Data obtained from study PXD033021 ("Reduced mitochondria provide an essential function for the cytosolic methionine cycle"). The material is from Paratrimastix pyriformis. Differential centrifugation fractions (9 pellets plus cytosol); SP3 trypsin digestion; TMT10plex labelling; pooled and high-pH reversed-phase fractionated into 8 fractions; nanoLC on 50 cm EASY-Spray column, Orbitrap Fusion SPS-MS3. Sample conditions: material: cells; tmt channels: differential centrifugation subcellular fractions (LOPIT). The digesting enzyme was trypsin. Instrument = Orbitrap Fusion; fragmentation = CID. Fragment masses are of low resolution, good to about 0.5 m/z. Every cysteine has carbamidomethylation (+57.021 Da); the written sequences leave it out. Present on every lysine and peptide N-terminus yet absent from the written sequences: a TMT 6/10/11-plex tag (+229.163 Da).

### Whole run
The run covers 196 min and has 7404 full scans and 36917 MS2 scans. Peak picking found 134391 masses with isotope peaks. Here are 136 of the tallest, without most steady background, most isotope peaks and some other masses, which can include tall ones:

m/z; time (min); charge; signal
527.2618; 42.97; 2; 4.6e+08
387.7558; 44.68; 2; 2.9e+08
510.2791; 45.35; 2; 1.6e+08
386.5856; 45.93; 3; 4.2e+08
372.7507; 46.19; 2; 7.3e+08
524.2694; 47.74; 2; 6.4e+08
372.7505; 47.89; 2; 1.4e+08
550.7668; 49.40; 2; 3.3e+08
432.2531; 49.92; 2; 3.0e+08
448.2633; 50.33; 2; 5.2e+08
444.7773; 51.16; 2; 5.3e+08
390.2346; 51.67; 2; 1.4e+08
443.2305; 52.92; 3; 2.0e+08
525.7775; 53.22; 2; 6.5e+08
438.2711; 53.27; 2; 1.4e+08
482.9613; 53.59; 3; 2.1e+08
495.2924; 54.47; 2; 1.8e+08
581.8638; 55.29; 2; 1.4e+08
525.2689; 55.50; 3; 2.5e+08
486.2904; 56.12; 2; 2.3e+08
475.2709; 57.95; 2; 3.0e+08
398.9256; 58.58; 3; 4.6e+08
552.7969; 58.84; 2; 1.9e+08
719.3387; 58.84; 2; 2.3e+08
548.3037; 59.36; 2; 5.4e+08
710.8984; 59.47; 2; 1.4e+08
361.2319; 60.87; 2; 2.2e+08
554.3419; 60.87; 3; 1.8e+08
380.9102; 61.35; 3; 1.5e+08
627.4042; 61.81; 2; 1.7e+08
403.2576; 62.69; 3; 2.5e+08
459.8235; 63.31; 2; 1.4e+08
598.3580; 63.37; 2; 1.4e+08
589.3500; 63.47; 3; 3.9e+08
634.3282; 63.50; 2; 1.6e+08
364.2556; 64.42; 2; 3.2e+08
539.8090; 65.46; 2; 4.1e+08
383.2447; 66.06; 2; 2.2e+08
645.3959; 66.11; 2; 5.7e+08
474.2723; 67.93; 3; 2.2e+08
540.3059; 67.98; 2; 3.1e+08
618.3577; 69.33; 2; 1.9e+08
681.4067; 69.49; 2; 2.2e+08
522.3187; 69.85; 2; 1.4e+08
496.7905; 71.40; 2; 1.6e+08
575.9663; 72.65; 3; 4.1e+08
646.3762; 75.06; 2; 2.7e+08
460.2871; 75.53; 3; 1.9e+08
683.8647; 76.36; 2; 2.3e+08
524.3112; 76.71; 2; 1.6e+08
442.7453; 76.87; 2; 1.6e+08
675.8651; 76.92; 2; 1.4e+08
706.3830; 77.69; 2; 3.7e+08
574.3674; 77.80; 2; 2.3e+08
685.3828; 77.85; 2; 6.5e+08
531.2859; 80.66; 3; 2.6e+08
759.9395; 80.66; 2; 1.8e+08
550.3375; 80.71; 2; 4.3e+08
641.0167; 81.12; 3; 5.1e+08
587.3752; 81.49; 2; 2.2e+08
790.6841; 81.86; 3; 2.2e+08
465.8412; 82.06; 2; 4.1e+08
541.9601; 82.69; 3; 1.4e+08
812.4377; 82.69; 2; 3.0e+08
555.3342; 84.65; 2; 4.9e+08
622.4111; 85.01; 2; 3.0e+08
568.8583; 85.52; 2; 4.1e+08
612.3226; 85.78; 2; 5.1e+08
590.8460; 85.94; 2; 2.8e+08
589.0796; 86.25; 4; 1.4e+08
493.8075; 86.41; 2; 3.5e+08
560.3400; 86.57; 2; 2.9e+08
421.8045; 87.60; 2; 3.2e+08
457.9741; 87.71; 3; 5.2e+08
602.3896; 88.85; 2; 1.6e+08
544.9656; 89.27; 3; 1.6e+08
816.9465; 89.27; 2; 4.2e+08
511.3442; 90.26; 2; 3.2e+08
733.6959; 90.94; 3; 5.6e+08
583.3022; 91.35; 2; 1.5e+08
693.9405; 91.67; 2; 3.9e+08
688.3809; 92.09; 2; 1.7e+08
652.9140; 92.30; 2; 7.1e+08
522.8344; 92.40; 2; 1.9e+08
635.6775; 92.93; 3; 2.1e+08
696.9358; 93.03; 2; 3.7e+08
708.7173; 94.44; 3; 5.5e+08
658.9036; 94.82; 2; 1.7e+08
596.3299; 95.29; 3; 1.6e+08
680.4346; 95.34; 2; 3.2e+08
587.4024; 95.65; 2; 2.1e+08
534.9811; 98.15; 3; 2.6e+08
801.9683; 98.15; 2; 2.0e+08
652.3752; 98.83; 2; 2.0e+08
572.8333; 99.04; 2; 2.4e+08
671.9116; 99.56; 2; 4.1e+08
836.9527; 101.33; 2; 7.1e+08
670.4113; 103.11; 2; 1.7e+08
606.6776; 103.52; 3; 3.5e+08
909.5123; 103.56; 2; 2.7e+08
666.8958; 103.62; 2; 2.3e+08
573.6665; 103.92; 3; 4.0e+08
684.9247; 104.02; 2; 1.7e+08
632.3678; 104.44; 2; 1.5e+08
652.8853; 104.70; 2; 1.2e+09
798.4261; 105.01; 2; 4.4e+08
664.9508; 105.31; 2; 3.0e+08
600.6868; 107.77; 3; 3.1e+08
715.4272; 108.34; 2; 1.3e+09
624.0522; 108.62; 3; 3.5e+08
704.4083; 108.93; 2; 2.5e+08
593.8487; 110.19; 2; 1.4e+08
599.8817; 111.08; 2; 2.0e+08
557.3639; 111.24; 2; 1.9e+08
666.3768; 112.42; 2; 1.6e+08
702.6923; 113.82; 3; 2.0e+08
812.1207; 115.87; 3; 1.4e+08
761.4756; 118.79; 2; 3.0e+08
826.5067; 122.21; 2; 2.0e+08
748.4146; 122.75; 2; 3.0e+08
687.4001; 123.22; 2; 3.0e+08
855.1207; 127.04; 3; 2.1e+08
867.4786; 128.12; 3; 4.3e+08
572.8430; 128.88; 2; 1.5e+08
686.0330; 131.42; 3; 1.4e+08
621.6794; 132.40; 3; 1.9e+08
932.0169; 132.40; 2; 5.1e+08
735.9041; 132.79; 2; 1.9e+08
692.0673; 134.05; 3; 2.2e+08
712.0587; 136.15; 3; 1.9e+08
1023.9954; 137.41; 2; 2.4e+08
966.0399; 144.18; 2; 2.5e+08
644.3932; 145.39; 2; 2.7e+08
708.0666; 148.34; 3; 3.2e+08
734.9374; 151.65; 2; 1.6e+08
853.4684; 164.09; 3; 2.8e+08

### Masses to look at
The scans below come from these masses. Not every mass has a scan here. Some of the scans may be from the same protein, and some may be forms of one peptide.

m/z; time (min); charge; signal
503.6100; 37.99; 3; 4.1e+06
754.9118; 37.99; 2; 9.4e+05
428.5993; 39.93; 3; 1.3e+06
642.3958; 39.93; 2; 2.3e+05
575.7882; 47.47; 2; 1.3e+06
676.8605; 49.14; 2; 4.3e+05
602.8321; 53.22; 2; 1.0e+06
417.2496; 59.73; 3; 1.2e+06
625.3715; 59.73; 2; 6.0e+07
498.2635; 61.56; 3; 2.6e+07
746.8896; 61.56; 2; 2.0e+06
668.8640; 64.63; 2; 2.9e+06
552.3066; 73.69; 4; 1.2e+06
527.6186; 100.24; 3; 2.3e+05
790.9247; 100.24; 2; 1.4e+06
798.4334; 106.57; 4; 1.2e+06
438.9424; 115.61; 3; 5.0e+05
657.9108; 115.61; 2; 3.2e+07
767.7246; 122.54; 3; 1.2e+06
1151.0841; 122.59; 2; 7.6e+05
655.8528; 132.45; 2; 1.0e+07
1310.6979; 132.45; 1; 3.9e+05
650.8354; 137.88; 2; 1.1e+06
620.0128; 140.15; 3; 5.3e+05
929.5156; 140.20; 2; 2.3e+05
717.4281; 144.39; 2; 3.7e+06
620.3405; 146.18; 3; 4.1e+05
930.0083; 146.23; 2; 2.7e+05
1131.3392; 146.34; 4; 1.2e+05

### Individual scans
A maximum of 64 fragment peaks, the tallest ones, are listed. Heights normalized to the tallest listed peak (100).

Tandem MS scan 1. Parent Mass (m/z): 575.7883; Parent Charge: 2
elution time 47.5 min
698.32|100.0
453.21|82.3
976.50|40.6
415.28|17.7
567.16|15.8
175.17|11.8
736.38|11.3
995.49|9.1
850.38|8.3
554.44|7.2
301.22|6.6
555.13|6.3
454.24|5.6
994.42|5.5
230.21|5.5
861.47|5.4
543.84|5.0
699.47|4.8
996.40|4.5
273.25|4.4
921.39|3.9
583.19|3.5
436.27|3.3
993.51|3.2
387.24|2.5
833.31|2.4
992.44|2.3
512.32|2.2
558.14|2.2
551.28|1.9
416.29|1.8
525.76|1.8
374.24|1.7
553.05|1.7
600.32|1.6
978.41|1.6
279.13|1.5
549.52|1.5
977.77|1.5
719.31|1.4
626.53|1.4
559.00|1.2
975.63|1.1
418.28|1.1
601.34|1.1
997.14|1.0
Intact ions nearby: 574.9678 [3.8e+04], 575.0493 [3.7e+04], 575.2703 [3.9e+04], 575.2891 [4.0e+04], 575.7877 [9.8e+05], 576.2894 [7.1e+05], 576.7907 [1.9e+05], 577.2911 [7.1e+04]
Fragment assignments:
mz,ion
175.17,y1 +R
453.21,y3 +YD
736.38,y6 +PAD
850.38,y7 +N
301.22,b1 +A
415.28,b2 +N
512.32,b3 +P
698.32,b5 +AD
861.47,b6 +Y
976.50,b7 +D
436.27,y3-17
273.25,a1
387.24,a2
416.29,b2+i
454.24,y3+i
699.47,b5+i
Leading candidate: ANPADYDR - secure
Protein: Aconitate hydratase, mitochondrial (PAPYR_5378, A0ABQ8UQ67)

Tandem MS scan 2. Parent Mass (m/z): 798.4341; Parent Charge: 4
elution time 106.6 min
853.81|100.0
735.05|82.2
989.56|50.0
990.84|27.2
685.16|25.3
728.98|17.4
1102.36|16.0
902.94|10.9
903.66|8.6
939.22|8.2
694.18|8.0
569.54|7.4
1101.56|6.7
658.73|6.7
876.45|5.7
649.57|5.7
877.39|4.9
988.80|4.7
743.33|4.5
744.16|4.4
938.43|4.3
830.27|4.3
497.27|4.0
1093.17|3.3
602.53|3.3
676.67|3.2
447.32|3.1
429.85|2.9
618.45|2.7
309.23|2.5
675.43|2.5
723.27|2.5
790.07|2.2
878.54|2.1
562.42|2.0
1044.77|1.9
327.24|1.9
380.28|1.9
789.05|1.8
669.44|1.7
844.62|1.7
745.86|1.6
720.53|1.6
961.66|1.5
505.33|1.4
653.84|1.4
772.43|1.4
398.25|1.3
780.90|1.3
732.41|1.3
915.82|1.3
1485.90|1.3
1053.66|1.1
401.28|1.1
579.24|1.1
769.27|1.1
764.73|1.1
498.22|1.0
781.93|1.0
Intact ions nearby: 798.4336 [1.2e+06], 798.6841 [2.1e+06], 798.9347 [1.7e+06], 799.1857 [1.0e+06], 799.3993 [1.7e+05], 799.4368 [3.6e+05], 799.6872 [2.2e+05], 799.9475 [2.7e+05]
Fragment assignments:
mz,ion
447.32,y2 +AK
675.43,y4 +ID
853.81,y13(2+)
569.54,y13(3+)
902.94,y14(2+) +V
602.53,y14(3+)
938.43,y15(2+) +A
1101.56,y18(2+) +PQT
735.05,y18(3+)
618.45,b3 +QFI
876.45,b6 +NSG
989.56,b7 +L
743.33,b12(2+)
728.98,y18-18(3+)
685.16,b11-18(2+)
Leading candidate: QFINSGLPQTAVPATVHCDHLIDAK - secure
Protein: Aconitate hydratase, mitochondrial (PAPYR_5378, A0ABQ8UQ67)

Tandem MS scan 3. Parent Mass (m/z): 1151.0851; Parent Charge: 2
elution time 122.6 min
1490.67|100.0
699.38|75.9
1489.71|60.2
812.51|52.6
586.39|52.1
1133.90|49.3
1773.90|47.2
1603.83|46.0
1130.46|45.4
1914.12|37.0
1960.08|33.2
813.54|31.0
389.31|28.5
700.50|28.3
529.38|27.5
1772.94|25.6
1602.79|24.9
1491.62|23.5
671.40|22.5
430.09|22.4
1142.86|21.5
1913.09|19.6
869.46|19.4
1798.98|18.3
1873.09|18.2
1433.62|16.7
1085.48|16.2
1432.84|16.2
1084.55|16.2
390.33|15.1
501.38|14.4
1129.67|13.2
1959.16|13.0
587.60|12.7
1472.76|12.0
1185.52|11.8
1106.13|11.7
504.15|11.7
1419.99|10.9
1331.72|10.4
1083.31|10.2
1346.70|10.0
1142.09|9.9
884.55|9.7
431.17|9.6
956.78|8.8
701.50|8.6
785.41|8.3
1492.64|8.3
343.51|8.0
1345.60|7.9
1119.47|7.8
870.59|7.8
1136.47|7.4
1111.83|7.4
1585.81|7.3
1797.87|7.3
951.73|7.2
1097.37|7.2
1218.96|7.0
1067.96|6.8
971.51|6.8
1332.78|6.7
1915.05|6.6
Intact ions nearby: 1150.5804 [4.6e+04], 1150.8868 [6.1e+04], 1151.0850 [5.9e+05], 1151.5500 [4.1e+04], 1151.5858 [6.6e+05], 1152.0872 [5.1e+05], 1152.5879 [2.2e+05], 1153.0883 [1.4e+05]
Fragment assignments:
mz,ion
389.31,y3 +LTR
504.15,y4 +D
1084.55,y9
1185.52,y10 +T
1345.60,y11 +C
1432.84,y12 +S
1489.71,y13 +G
1602.79,y14 +I
1772.94,y16 +GL
1959.16,y18 +SV
343.51,b1 +L
430.09,b2 +S
529.38,b3 +V
586.39,b4 +G
699.38,b5 +L
812.51,b6 +I
869.46,b7 +G
956.78,b8 +S
1331.72,b11 +CTN
1797.87,b15
1913.09,b16 +D
1472.76,y13-17
1585.81,y14-17
501.38,a3
671.40,a5
1142.09,prec-18(2+)
700.50,b5+i
813.54,b6+i
870.59,b7+i
1332.78,b11+i
Leading candidate: LSVGLIGSCTNSSYEDLTR - secure
Protein: Aconitate hydratase, mitochondrial (PAPYR_5378, A0ABQ8UQ67)

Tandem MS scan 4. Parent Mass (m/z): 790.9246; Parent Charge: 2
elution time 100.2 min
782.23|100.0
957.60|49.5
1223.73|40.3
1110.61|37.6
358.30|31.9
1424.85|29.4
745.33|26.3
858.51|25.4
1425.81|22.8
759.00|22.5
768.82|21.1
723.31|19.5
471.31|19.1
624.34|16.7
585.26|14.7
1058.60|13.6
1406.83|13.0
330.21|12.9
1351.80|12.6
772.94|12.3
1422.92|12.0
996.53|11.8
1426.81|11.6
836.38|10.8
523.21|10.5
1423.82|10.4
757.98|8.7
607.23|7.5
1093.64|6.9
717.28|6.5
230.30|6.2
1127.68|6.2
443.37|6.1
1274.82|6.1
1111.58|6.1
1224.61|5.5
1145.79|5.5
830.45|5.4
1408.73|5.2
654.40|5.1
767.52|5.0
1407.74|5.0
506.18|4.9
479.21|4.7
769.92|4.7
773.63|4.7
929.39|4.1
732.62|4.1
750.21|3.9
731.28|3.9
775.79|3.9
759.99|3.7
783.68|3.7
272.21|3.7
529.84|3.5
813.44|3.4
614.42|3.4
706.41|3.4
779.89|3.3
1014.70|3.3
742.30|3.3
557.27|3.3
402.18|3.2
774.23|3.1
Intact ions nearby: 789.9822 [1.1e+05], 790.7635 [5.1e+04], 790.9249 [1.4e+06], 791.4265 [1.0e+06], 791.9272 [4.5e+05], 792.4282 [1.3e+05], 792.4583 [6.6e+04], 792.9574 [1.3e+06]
Fragment assignments:
mz,ion
523.21,y4
624.34,y5 +T
723.31,y6 +V
836.38,y7 +I
996.53,y8 +C
1110.61,y9 +N
1223.73,y10 +L
358.30,b1 +Q
471.31,b2 +L
585.26,b3 +N
745.33,b4 +C
858.51,b5 +I
957.60,b6 +V
1058.60,b7 +T
1145.79,b8 +S
1406.83,b10 +FN
272.21,y2-17
506.18,y4-17
607.23,y5-17
706.41,y6-17
1093.64,y9-17
1127.68,b8-18
1274.82,b9-18
330.21,a1
443.37,a2
557.27,a3
717.28,a4
830.45,a5
782.23,prec-18(2+)
1111.58,y9+i
1224.61,y10+i
1407.74,b10+i
Leading candidate: QLNCIVTSFNR - secure
Protein: Aconitate hydratase, mitochondrial (PAPYR_5378, A0ABQ8UQ67)

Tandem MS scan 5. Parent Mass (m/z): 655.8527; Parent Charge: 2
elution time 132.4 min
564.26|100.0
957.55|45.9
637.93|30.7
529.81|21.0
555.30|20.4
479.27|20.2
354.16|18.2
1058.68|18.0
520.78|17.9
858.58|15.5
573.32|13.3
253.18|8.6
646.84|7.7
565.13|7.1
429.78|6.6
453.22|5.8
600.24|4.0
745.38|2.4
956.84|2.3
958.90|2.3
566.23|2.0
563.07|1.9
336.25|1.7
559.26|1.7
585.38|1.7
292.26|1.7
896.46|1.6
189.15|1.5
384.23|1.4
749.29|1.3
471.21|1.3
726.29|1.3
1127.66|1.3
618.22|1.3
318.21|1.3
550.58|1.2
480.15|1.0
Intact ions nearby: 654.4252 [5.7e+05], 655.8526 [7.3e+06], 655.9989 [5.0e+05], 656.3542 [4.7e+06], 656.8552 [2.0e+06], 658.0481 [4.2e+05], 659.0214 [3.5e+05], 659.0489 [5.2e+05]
Against scan 4, the neutral mass is about 270.14 Da lighter. Recurring here: scan 4's b3, b4, b5, b6 and b7. Shifted by that mass: scan 4's y4 to 253.18 (y2 here), y5 to 354.16 (y3 here).
Fragment assignments:
mz,ion
253.18,y2 +SF
354.16,y3 +T
585.38,b3 +QLN
745.38,b4 +C
858.58,b5 +I
957.55,b6 +V
1058.68,b7 +T
1127.66,b8-18
646.84,prec-18(2+)
Leading candidate: QLNCIVTSF - secure
Protein: Aconitate hydratase, mitochondrial (PAPYR_5378, A0ABQ8UQ67)

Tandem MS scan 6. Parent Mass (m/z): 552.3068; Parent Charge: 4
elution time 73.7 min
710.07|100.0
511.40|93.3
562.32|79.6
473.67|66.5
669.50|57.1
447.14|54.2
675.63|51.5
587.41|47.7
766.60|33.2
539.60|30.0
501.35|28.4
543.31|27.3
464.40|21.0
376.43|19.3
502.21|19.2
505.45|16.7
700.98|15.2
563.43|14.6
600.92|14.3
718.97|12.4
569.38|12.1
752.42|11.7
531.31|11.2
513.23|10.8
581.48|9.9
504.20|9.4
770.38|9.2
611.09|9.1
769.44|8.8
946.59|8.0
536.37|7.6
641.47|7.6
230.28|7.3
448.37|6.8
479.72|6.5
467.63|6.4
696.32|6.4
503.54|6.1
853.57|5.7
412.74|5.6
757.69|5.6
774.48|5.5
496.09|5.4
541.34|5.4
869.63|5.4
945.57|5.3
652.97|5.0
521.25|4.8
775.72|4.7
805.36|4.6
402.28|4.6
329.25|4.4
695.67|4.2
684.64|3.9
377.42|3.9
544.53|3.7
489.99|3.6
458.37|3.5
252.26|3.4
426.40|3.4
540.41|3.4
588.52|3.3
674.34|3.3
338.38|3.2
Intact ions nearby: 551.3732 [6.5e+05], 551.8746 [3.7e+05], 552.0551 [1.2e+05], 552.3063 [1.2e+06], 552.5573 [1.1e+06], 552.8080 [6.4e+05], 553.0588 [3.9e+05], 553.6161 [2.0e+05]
Relative to scan 2, this peptide measures about 984.51 Da lighter. Shared peaks include scan 2's y2, y4, y13(2+) and y13(3+).
Fragment assignments:
mz,ion
376.43,y1 +K
447.14,y2 +A
562.32,y3 +D
675.63,y4 +I
600.92,y8(2+)
718.97,y10(2+) +VH
769.44,y11(2+) +T
853.57,y13(2+) +PA
569.38,y13(3+)
402.28,b2 +TA
501.35,b3 +V
770.38,b6 +PAT
869.63,b7 +V
504.20,b8(2+) +H
710.07,b11(2+) +CDH
766.60,b12(2+) +L
511.40,b12(3+)
587.41,b14(3+) +ID
611.09,b15(3+) +A
752.42,b6-18
700.98,b11-18(2+)
669.50,b5 or y9(2+)
377.42,y1+i
563.43,y3+i
Leading candidate: TAVPATVHCDHLIDAK - secure
Protein: Aconitate hydratase, mitochondrial (PAPYR_5378, A0ABQ8UQ67)

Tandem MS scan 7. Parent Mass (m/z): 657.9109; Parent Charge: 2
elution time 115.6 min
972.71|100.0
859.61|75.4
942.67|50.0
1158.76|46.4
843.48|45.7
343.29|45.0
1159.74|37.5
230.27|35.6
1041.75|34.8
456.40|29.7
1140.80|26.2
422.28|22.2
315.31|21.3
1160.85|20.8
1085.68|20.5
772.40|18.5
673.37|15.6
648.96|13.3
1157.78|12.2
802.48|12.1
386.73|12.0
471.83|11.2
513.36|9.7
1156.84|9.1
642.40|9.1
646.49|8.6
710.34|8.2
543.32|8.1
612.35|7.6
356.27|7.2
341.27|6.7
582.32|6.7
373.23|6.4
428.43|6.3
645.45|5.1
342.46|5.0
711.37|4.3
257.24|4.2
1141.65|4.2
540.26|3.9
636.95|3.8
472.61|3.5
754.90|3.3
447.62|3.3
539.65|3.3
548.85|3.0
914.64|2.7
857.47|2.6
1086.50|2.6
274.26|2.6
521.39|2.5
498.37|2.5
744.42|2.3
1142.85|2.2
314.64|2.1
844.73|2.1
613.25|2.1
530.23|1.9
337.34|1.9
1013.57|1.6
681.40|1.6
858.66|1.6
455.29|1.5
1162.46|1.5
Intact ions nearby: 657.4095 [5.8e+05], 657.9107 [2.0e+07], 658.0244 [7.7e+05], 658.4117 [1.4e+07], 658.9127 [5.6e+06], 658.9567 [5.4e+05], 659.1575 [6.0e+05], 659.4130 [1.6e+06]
Fragment assignments:
mz,ion
274.26,y2 +VR
373.23,y3 +V
543.32,y5 +AV
642.40,y6 +V
802.48,y7 +C
859.61,y8 +G
972.71,y9 +L
343.29,b1 +L
456.40,b2 +L
513.36,b3 +G
673.37,b4 +C
772.40,b5 +V
843.48,b6 +A
942.67,b7 +V
1041.75,b8 +V
1140.80,b9 +V
257.24,y2-17
356.27,y3-17
455.29,y4-17
315.31,a1
428.43,a2
645.45,a4
744.42,a5
914.64,a7
648.96,prec-18(2+)
1141.65,b9+i
Leading candidate: LLGCVAVVVR - secure
Protein: Aconitate hydratase, mitochondrial (PAPYR_5378, A0ABQ8UQ67)

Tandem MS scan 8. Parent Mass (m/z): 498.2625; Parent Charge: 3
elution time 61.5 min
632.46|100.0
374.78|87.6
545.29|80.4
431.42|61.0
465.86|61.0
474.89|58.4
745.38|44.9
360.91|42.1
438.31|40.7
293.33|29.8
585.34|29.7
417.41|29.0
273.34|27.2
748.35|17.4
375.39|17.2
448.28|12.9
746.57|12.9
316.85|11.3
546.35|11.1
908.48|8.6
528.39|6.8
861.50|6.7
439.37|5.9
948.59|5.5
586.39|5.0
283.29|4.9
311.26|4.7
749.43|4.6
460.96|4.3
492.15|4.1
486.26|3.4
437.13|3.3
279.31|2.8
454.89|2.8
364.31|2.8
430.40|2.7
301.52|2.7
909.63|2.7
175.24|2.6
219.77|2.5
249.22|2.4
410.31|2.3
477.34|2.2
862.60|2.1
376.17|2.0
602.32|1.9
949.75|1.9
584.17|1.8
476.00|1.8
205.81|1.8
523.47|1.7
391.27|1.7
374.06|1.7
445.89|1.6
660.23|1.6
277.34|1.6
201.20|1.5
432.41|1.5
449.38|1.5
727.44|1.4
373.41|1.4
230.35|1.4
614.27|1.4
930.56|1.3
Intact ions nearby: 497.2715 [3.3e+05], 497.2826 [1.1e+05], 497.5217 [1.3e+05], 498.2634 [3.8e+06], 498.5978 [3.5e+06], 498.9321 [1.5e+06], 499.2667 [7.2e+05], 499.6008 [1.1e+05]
Fragment assignments:
mz,ion
175.24,y1 +R
448.28,y4 +GSE
545.29,y5 +P
632.46,y6 +S
316.85,y6(2+)
745.38,y7 +I
908.48,y8 +Y
454.89,y8(2+)
528.39,y9(2+) +F
438.31,b2 +AH
219.77,b2(2+)
585.34,b3 +F
293.33,b3(2+)
748.35,b4 +Y
374.78,b4(2+)
861.50,b5 +I
431.42,b5(2+)
948.59,b6 +S
474.89,b6(2+)
364.31,y7-18(2+)
465.86,b6-18(2+)
410.31,a2
273.34,y5(2+) or a1
439.37,b2+i
449.38,y4+i
546.35,y5+i
746.57,y7+i
749.43,b4+i
862.60,b5+i
909.63,y8+i
949.75,b6+i
Leading candidate: AHFYISPGSER - secure
Protein: Aconitate hydratase, mitochondrial (PAPYR_5378, A0ABQ8UQ67)

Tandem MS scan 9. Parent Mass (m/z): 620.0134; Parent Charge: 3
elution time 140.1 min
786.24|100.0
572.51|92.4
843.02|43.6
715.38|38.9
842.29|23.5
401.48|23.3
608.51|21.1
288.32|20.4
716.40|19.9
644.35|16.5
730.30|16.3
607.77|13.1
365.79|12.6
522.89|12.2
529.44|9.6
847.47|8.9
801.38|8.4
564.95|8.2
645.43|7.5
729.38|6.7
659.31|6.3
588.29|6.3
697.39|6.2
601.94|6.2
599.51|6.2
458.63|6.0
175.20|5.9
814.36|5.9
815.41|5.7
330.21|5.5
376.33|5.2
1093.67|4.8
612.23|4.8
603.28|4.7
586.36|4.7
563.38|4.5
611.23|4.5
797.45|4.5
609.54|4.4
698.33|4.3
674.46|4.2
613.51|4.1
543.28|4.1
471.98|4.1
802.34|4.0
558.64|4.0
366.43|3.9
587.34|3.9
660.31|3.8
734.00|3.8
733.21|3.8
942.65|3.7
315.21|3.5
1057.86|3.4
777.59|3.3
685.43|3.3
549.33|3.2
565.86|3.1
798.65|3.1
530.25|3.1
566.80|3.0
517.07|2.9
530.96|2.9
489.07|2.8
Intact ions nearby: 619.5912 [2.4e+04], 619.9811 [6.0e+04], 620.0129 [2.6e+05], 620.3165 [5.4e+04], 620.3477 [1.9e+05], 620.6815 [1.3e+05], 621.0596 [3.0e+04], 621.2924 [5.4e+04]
Fragment assignments:
mz,ion
175.20,y1 +R
288.32,y2 +L
644.35,y5 +DQL
715.38,y6 +A
814.36,y7 +V
942.65,y8 +Q
471.98,y8(2+)
564.95,y10(2+) +AD
588.29,b4
659.31,b5 +A
730.30,b6 +A
365.79,b6(2+)
801.38,b7 +A
522.89,b9(2+) +DQ
572.51,b10(2+) +V
607.77,b11(2+) +A
729.38,b13(2+) +DQ
786.24,b14(2+) +L
842.29,b15(2+) +L
697.39,y6-18
797.45,y7-17
401.48,y3 or b7(2+)
529.44,y4 or y9(2+)
645.43,y5+i
716.40,y6+i
802.34,b7+i
Leading candidate: SSIAAAADQVADQLLR - secure
Protein: Aconitate hydratase, mitochondrial (PAPYR_5378, A0ABQ8UQ67)

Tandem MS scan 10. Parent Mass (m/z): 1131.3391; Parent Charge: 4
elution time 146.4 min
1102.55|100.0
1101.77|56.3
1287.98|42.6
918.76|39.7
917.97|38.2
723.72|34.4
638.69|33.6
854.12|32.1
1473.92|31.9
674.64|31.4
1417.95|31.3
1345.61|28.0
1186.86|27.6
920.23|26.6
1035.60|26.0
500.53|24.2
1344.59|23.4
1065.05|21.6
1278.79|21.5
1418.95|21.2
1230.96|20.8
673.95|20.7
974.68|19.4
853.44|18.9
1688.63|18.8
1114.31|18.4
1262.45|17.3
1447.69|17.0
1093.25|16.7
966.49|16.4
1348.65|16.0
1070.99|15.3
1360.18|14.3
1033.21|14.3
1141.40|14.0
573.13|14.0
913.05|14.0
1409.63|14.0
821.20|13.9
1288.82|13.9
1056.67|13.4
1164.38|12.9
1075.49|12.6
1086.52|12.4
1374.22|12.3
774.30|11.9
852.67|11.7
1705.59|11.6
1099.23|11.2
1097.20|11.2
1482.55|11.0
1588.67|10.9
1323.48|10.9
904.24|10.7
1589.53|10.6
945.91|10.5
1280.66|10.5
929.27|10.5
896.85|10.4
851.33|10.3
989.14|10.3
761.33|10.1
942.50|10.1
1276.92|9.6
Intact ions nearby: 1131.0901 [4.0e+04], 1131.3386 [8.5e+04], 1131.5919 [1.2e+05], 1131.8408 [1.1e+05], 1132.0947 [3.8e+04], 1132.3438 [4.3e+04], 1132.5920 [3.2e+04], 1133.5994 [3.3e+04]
Fragment assignments:
mz,ion
989.14,y16(2+)
1101.77,y18(2+) +PQ
1186.86,y20(2+) +GL
1287.98,y22(2+) +N(deam)S
1344.59,y23(2+) +I
1417.95,y24(2+) +F
774.30,b5
917.97,b15(2+)
1278.79,y22-18(2+)
Leading candidate: VAMQDATAQMAVLQFIN(deam)SGLPQTAVPATVHCDHLIDAK as its M+1 isotope - uncertain; or VAMQDATAQMAVLQFINSGLPQ(deam)TAVPATVHCDHLIDAK as its M+1 isotope - outside chance
Protein: Aconitate hydratase, mitochondrial (PAPYR_5378, A0ABQ8UQ67), if the peptide is right

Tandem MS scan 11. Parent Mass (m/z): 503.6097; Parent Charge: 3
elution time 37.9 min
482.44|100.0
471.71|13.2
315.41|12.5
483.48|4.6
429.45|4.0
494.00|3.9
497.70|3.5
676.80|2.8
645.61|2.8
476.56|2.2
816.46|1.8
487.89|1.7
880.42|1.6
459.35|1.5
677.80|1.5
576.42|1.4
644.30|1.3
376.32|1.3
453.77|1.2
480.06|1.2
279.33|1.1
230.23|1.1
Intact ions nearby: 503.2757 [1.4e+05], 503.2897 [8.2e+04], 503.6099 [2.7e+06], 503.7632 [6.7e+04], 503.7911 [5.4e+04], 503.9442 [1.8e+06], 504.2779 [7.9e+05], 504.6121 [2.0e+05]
Fragment assignments:
mz,ion
880.42,y5
315.41,b3(2+) +RQD
429.45,b5(2+) +VE
494.00,b6(2+) +E
497.70,prec-18(3+)
Leading candidate: RQDVEEM(ox)K - probable
Protein: Aconitate hydratase, mitochondrial (PAPYR_5378, A0ABQ8UQ67)

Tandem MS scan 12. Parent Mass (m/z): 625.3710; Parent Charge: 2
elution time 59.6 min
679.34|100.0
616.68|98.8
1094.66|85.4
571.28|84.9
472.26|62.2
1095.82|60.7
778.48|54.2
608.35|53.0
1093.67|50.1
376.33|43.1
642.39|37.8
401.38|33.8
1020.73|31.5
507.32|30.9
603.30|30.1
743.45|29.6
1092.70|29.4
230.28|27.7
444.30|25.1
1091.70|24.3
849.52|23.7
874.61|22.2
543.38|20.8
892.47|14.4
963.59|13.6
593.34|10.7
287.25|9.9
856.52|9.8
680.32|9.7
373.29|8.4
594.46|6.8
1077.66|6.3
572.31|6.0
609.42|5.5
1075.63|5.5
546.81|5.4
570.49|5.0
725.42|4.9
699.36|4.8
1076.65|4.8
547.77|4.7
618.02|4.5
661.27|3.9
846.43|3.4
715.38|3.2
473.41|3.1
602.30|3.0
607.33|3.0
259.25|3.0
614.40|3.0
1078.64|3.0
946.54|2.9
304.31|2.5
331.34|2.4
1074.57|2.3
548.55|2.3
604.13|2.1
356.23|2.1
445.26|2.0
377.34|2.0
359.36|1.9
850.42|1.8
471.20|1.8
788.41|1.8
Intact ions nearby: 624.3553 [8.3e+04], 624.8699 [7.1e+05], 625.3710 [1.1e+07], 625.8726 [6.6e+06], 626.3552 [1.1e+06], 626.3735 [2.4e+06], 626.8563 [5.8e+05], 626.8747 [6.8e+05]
Fragment assignments:
mz,ion
376.33,y1 +K
507.32,y2 +M
608.35,y3 +T
679.34,y4 +A
778.48,y5 +V
849.52,y6 +A
963.59,y7 +N
287.25,b1 +G
401.38,b2 +N
472.26,b3 +A
571.28,b4 +V
642.39,b5 +A
743.45,b6 +T
874.61,b7 +M
946.54,y7-17
725.42,b6-18
856.52,b7-18
259.25,a1
373.29,a2
444.30,a3
543.38,a4
614.40,a5
616.68,prec-18(2+)
377.34,y1+i
473.41,b3+i
572.31,b4+i
609.42,y3+i
680.32,y4+i
850.42,y6+i
Leading candidate: GNAVATMK - secure
Protein: Aconitate hydratase, mitochondrial (PAPYR_5378, A0ABQ8UQ67)

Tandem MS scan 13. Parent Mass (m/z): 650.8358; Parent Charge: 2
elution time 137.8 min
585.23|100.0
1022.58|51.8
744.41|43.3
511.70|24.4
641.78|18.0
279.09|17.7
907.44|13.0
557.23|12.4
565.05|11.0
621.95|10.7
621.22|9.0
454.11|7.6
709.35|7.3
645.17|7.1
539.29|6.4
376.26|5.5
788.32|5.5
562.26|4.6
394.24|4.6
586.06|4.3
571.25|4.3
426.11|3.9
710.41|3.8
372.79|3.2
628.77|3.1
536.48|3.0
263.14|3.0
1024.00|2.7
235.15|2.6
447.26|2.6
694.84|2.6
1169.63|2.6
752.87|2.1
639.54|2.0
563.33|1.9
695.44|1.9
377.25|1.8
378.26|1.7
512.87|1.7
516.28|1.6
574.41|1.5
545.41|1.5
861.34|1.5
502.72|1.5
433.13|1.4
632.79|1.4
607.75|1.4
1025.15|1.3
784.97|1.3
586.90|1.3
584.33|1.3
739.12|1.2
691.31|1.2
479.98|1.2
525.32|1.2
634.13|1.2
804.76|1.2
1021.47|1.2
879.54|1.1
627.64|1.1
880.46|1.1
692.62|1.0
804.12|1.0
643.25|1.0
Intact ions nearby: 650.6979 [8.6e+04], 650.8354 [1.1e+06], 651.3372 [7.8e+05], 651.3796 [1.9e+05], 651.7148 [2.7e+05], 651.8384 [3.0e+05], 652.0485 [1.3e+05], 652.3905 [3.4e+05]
Fragment assignments:
mz,ion
279.09,y2 +FL
394.24,y3 +D
557.23,y4 +Y
645.17,b4
744.41,b5 +V
907.44,b6 +Y
1022.58,b7 +D
1169.63,b8 +F
376.26,y3-18
539.29,y4-18
641.78,prec-18(2+)
377.25,y3-18+i
Leading candidate: TNAEVYDFL - secure
Protein: Aconitate hydratase, mitochondrial (PAPYR_5378, A0ABQ8UQ67)

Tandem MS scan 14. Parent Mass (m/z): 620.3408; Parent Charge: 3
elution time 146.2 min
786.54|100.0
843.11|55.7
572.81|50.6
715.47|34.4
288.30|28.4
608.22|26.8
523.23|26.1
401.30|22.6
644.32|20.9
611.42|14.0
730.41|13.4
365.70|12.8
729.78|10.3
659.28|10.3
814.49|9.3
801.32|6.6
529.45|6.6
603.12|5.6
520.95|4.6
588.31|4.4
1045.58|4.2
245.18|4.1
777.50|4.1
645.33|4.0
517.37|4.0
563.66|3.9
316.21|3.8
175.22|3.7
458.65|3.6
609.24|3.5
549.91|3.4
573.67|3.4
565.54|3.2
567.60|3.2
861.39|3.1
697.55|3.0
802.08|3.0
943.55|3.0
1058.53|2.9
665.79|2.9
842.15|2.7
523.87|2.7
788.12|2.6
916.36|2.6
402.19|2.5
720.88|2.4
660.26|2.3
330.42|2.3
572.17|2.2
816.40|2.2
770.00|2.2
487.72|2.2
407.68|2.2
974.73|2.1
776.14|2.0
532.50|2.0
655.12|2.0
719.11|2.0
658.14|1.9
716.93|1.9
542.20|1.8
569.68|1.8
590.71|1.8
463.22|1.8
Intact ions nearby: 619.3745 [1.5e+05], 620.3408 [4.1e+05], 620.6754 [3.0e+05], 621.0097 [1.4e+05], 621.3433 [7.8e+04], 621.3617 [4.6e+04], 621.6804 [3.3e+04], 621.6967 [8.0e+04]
Relative to scan 9, the neutral mass is about 0.98 Da heavier. The peaks in common include scan 9's b11(2+), b13(2+), b14(2+), y1, y2, y5, y6 and y7.
Fragment assignments:
mz,ion
175.22,y1 +R
288.30,y2 +L
401.30,y3 +L
529.45,y4 +Q
644.32,y5 +D
715.47,y6 +A
814.49,y7 +V
943.55,y8 +Q(deam)
1058.53,y9 +D
565.54,y10(2+) +A
517.37,b3 +SSI
588.31,b4 +A
659.28,b5 +A
730.41,b6 +A
365.70,b6(2+)
916.36,b8 +AD
1045.58,b9 +Q(deam)
523.23,b9(2+)
572.81,b10(2+) +V
608.22,b11(2+) +A
729.78,b13(2+) +DQ
786.54,b14(2+) +L
843.11,b15(2+) +L
402.19,y3+i
645.33,y5+i
660.26,b5+i
Leading candidate: SSIAAAADQ(deam)VADQLLR - secure
Protein: Aconitate hydratase, mitochondrial (PAPYR_5378, A0ABQ8UQ67)

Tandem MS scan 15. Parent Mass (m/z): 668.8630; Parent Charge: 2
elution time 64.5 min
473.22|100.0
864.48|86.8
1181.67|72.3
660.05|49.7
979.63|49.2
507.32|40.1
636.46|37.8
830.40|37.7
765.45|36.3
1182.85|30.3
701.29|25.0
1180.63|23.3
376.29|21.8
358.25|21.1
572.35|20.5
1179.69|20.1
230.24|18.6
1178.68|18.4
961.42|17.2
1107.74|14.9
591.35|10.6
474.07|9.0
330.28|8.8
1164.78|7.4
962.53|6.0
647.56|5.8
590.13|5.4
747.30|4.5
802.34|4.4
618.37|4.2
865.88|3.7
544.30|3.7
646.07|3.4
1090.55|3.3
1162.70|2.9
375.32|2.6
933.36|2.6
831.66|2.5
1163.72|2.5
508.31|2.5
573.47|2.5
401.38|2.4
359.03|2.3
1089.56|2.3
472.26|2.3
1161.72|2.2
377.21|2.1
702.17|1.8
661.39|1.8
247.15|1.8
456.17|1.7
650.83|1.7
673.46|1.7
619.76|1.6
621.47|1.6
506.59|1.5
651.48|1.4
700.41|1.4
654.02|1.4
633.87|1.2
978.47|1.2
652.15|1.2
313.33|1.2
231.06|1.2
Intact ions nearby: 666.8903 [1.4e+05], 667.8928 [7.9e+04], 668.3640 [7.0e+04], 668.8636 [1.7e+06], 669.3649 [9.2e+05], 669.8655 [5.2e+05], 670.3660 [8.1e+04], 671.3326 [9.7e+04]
Fragment assignments:
mz,ion
376.29,y1 +K
507.32,y2 +M
636.46,y3 +E
765.45,y4 +E
864.48,y5 +V
979.63,y6 +D
358.25,b1 +Q
473.22,b2 +D
572.35,b3 +V
701.29,b4 +E
830.40,b5 +E
961.42,b6 +M
618.37,y3-18
330.28,a1
544.30,a3
802.34,a5
660.05,prec-18(2+)
377.21,y1+i
474.07,b2+i
508.31,y2+i
573.47,b3+i
702.17,b4+i
Leading candidate: QDVEEMK - secure
Protein: Aconitate hydratase, mitochondrial (PAPYR_5378, A0ABQ8UQ67)

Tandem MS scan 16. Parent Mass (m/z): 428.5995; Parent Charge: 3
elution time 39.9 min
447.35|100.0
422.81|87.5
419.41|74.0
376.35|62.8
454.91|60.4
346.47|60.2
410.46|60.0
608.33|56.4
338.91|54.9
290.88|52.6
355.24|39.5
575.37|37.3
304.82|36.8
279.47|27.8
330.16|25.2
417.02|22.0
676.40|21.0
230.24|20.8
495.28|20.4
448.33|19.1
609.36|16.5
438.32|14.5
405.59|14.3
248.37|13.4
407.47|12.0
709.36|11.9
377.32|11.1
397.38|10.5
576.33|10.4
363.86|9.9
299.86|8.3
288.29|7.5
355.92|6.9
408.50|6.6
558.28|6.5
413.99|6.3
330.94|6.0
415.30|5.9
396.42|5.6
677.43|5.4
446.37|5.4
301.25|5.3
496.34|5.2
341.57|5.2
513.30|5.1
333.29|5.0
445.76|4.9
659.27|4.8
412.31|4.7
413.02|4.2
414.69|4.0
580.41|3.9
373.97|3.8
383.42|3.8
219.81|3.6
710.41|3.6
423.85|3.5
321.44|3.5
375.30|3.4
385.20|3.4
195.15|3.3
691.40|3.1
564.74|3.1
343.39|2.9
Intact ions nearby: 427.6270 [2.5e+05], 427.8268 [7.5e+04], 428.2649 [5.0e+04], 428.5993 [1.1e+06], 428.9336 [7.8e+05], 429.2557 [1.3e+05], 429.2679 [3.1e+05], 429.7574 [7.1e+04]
Fragment assignments:
mz,ion
376.35,y1 +K
447.35,y2 +A
575.37,y3 +Q
676.40,y4 +T
338.91,y4(2+)
301.25,b1 +A
438.32,b2 +H
495.28,b3 +G
248.37,b3(2+)
608.33,b4 +I
304.82,b4(2+)
709.36,b5 +T
355.24,b5(2+)
419.41,b6(2+) +Q
454.91,b7(2+) +A
691.40,b5-18
422.81,prec-18(3+)
377.32,y1+i
448.33,y2+i
496.34,b3+i
576.33,y3+i
609.36,b4+i
677.43,y4+i
710.41,b5+i
Leading candidate: AHGITQAK - secure
Protein: Aconitate hydratase, mitochondrial (PAPYR_5378, A0ABQ8UQ67)

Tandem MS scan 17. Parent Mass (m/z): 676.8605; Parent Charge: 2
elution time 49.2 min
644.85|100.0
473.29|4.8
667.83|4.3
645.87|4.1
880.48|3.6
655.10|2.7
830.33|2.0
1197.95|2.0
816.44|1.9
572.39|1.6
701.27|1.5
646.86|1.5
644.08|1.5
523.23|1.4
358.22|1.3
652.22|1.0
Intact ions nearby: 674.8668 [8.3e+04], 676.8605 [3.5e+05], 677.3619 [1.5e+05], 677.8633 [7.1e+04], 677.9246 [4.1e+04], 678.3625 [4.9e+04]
Relative to scan 15, the neutral mass is about 15.99 Da heavier. Shared peaks include scan 15's b2, b4 and b5. Moved by the same mass: scan 15's y2 to 523.23, y5 to 880.48.
Fragment assignments:
mz,ion
523.23,y2 +M(ox)K
880.48,y5 +VEE
473.29,b2 +QD
701.27,b4 +VE
830.33,b5 +E
667.83,prec-18(2+)
Leading candidate: QDVEEM(ox)K - probable
Protein: Aconitate hydratase, mitochondrial (PAPYR_5378, A0ABQ8UQ67)

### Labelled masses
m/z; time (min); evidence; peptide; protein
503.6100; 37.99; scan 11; RQDVEEM(ox)K; Aconitate hydratase, mitochondrial (A0ABQ8UQ67)
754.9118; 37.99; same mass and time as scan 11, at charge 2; RQDVEEM(ox)K; Aconitate hydratase, mitochondrial (A0ABQ8UQ67)
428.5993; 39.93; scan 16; AHGITQAK; Aconitate hydratase, mitochondrial (A0ABQ8UQ67)
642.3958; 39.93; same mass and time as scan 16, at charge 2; AHGITQAK; Aconitate hydratase, mitochondrial (A0ABQ8UQ67)
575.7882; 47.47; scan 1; ANPADYDR; Aconitate hydratase, mitochondrial (A0ABQ8UQ67)
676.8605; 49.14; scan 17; QDVEEM(ox)K; Aconitate hydratase, mitochondrial (A0ABQ8UQ67)
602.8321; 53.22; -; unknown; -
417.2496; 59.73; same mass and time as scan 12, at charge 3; GNAVATMK; Aconitate hydratase, mitochondrial (A0ABQ8UQ67)
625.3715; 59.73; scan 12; GNAVATMK; Aconitate hydratase, mitochondrial (A0ABQ8UQ67)
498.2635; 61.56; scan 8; AHFYISPGSER; Aconitate hydratase, mitochondrial (A0ABQ8UQ67)
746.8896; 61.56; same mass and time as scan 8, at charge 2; AHFYISPGSER; Aconitate hydratase, mitochondrial (A0ABQ8UQ67)
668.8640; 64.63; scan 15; QDVEEMK; Aconitate hydratase, mitochondrial (A0ABQ8UQ67)
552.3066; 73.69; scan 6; TAVPATVHCDHLIDAK; Aconitate hydratase, mitochondrial (A0ABQ8UQ67)
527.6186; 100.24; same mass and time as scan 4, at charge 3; QLNCIVTSFNR; Aconitate hydratase, mitochondrial (A0ABQ8UQ67)
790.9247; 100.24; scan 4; QLNCIVTSFNR; Aconitate hydratase, mitochondrial (A0ABQ8UQ67)
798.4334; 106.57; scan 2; QFINSGLPQTAVPATVHCDHLIDAK; Aconitate hydratase, mitochondrial (A0ABQ8UQ67)
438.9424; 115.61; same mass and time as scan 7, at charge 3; LLGCVAVVVR; Aconitate hydratase, mitochondrial (A0ABQ8UQ67)
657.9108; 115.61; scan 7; LLGCVAVVVR; Aconitate hydratase, mitochondrial (A0ABQ8UQ67)
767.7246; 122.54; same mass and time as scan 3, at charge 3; LSVGLIGSCTNSSYEDLTR; Aconitate hydratase, mitochondrial (A0ABQ8UQ67)
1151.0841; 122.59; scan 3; LSVGLIGSCTNSSYEDLTR; Aconitate hydratase, mitochondrial (A0ABQ8UQ67)
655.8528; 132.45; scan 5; QLNCIVTSF; Aconitate hydratase, mitochondrial (A0ABQ8UQ67)
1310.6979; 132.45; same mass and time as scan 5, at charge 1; QLNCIVTSF; Aconitate hydratase, mitochondrial (A0ABQ8UQ67)
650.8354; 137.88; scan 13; TNAEVYDFL; Aconitate hydratase, mitochondrial (A0ABQ8UQ67)
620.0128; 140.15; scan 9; SSIAAAADQVADQLLR; Aconitate hydratase, mitochondrial (A0ABQ8UQ67)
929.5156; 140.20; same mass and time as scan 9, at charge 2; SSIAAAADQVADQLLR; Aconitate hydratase, mitochondrial (A0ABQ8UQ67)
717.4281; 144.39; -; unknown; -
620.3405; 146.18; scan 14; SSIAAAADQ(deam)VADQLLR; Aconitate hydratase, mitochondrial (A0ABQ8UQ67)
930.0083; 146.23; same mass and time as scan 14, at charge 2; SSIAAAADQ(deam)VADQLLR; Aconitate hydratase, mitochondrial (A0ABQ8UQ67)
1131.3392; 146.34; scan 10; VAMQDATAQMAVLQFIN(deam)SGLPQTAVPATVHCDHLIDAK as its M+1 isotope (only a guess); Aconitate hydratase, mitochondrial (A0ABQ8UQ67), if the peptide is right

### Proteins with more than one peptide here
- Scans 1, 2, 3, 4, 5, 6, 7, 8, 9, 11, 12, 13, 14, 15, 16 and 17: 14 peptides of Aconitate hydratase, mitochondrial (PAPYR_5378, A0ABQ8UQ67). These scans cover residues 84-108, 121-129, 291-306, 337-344, 356-374, 384-402, 437-455, 675-684 and 705-712 of its 780 residues. Scan 10 may belong here too.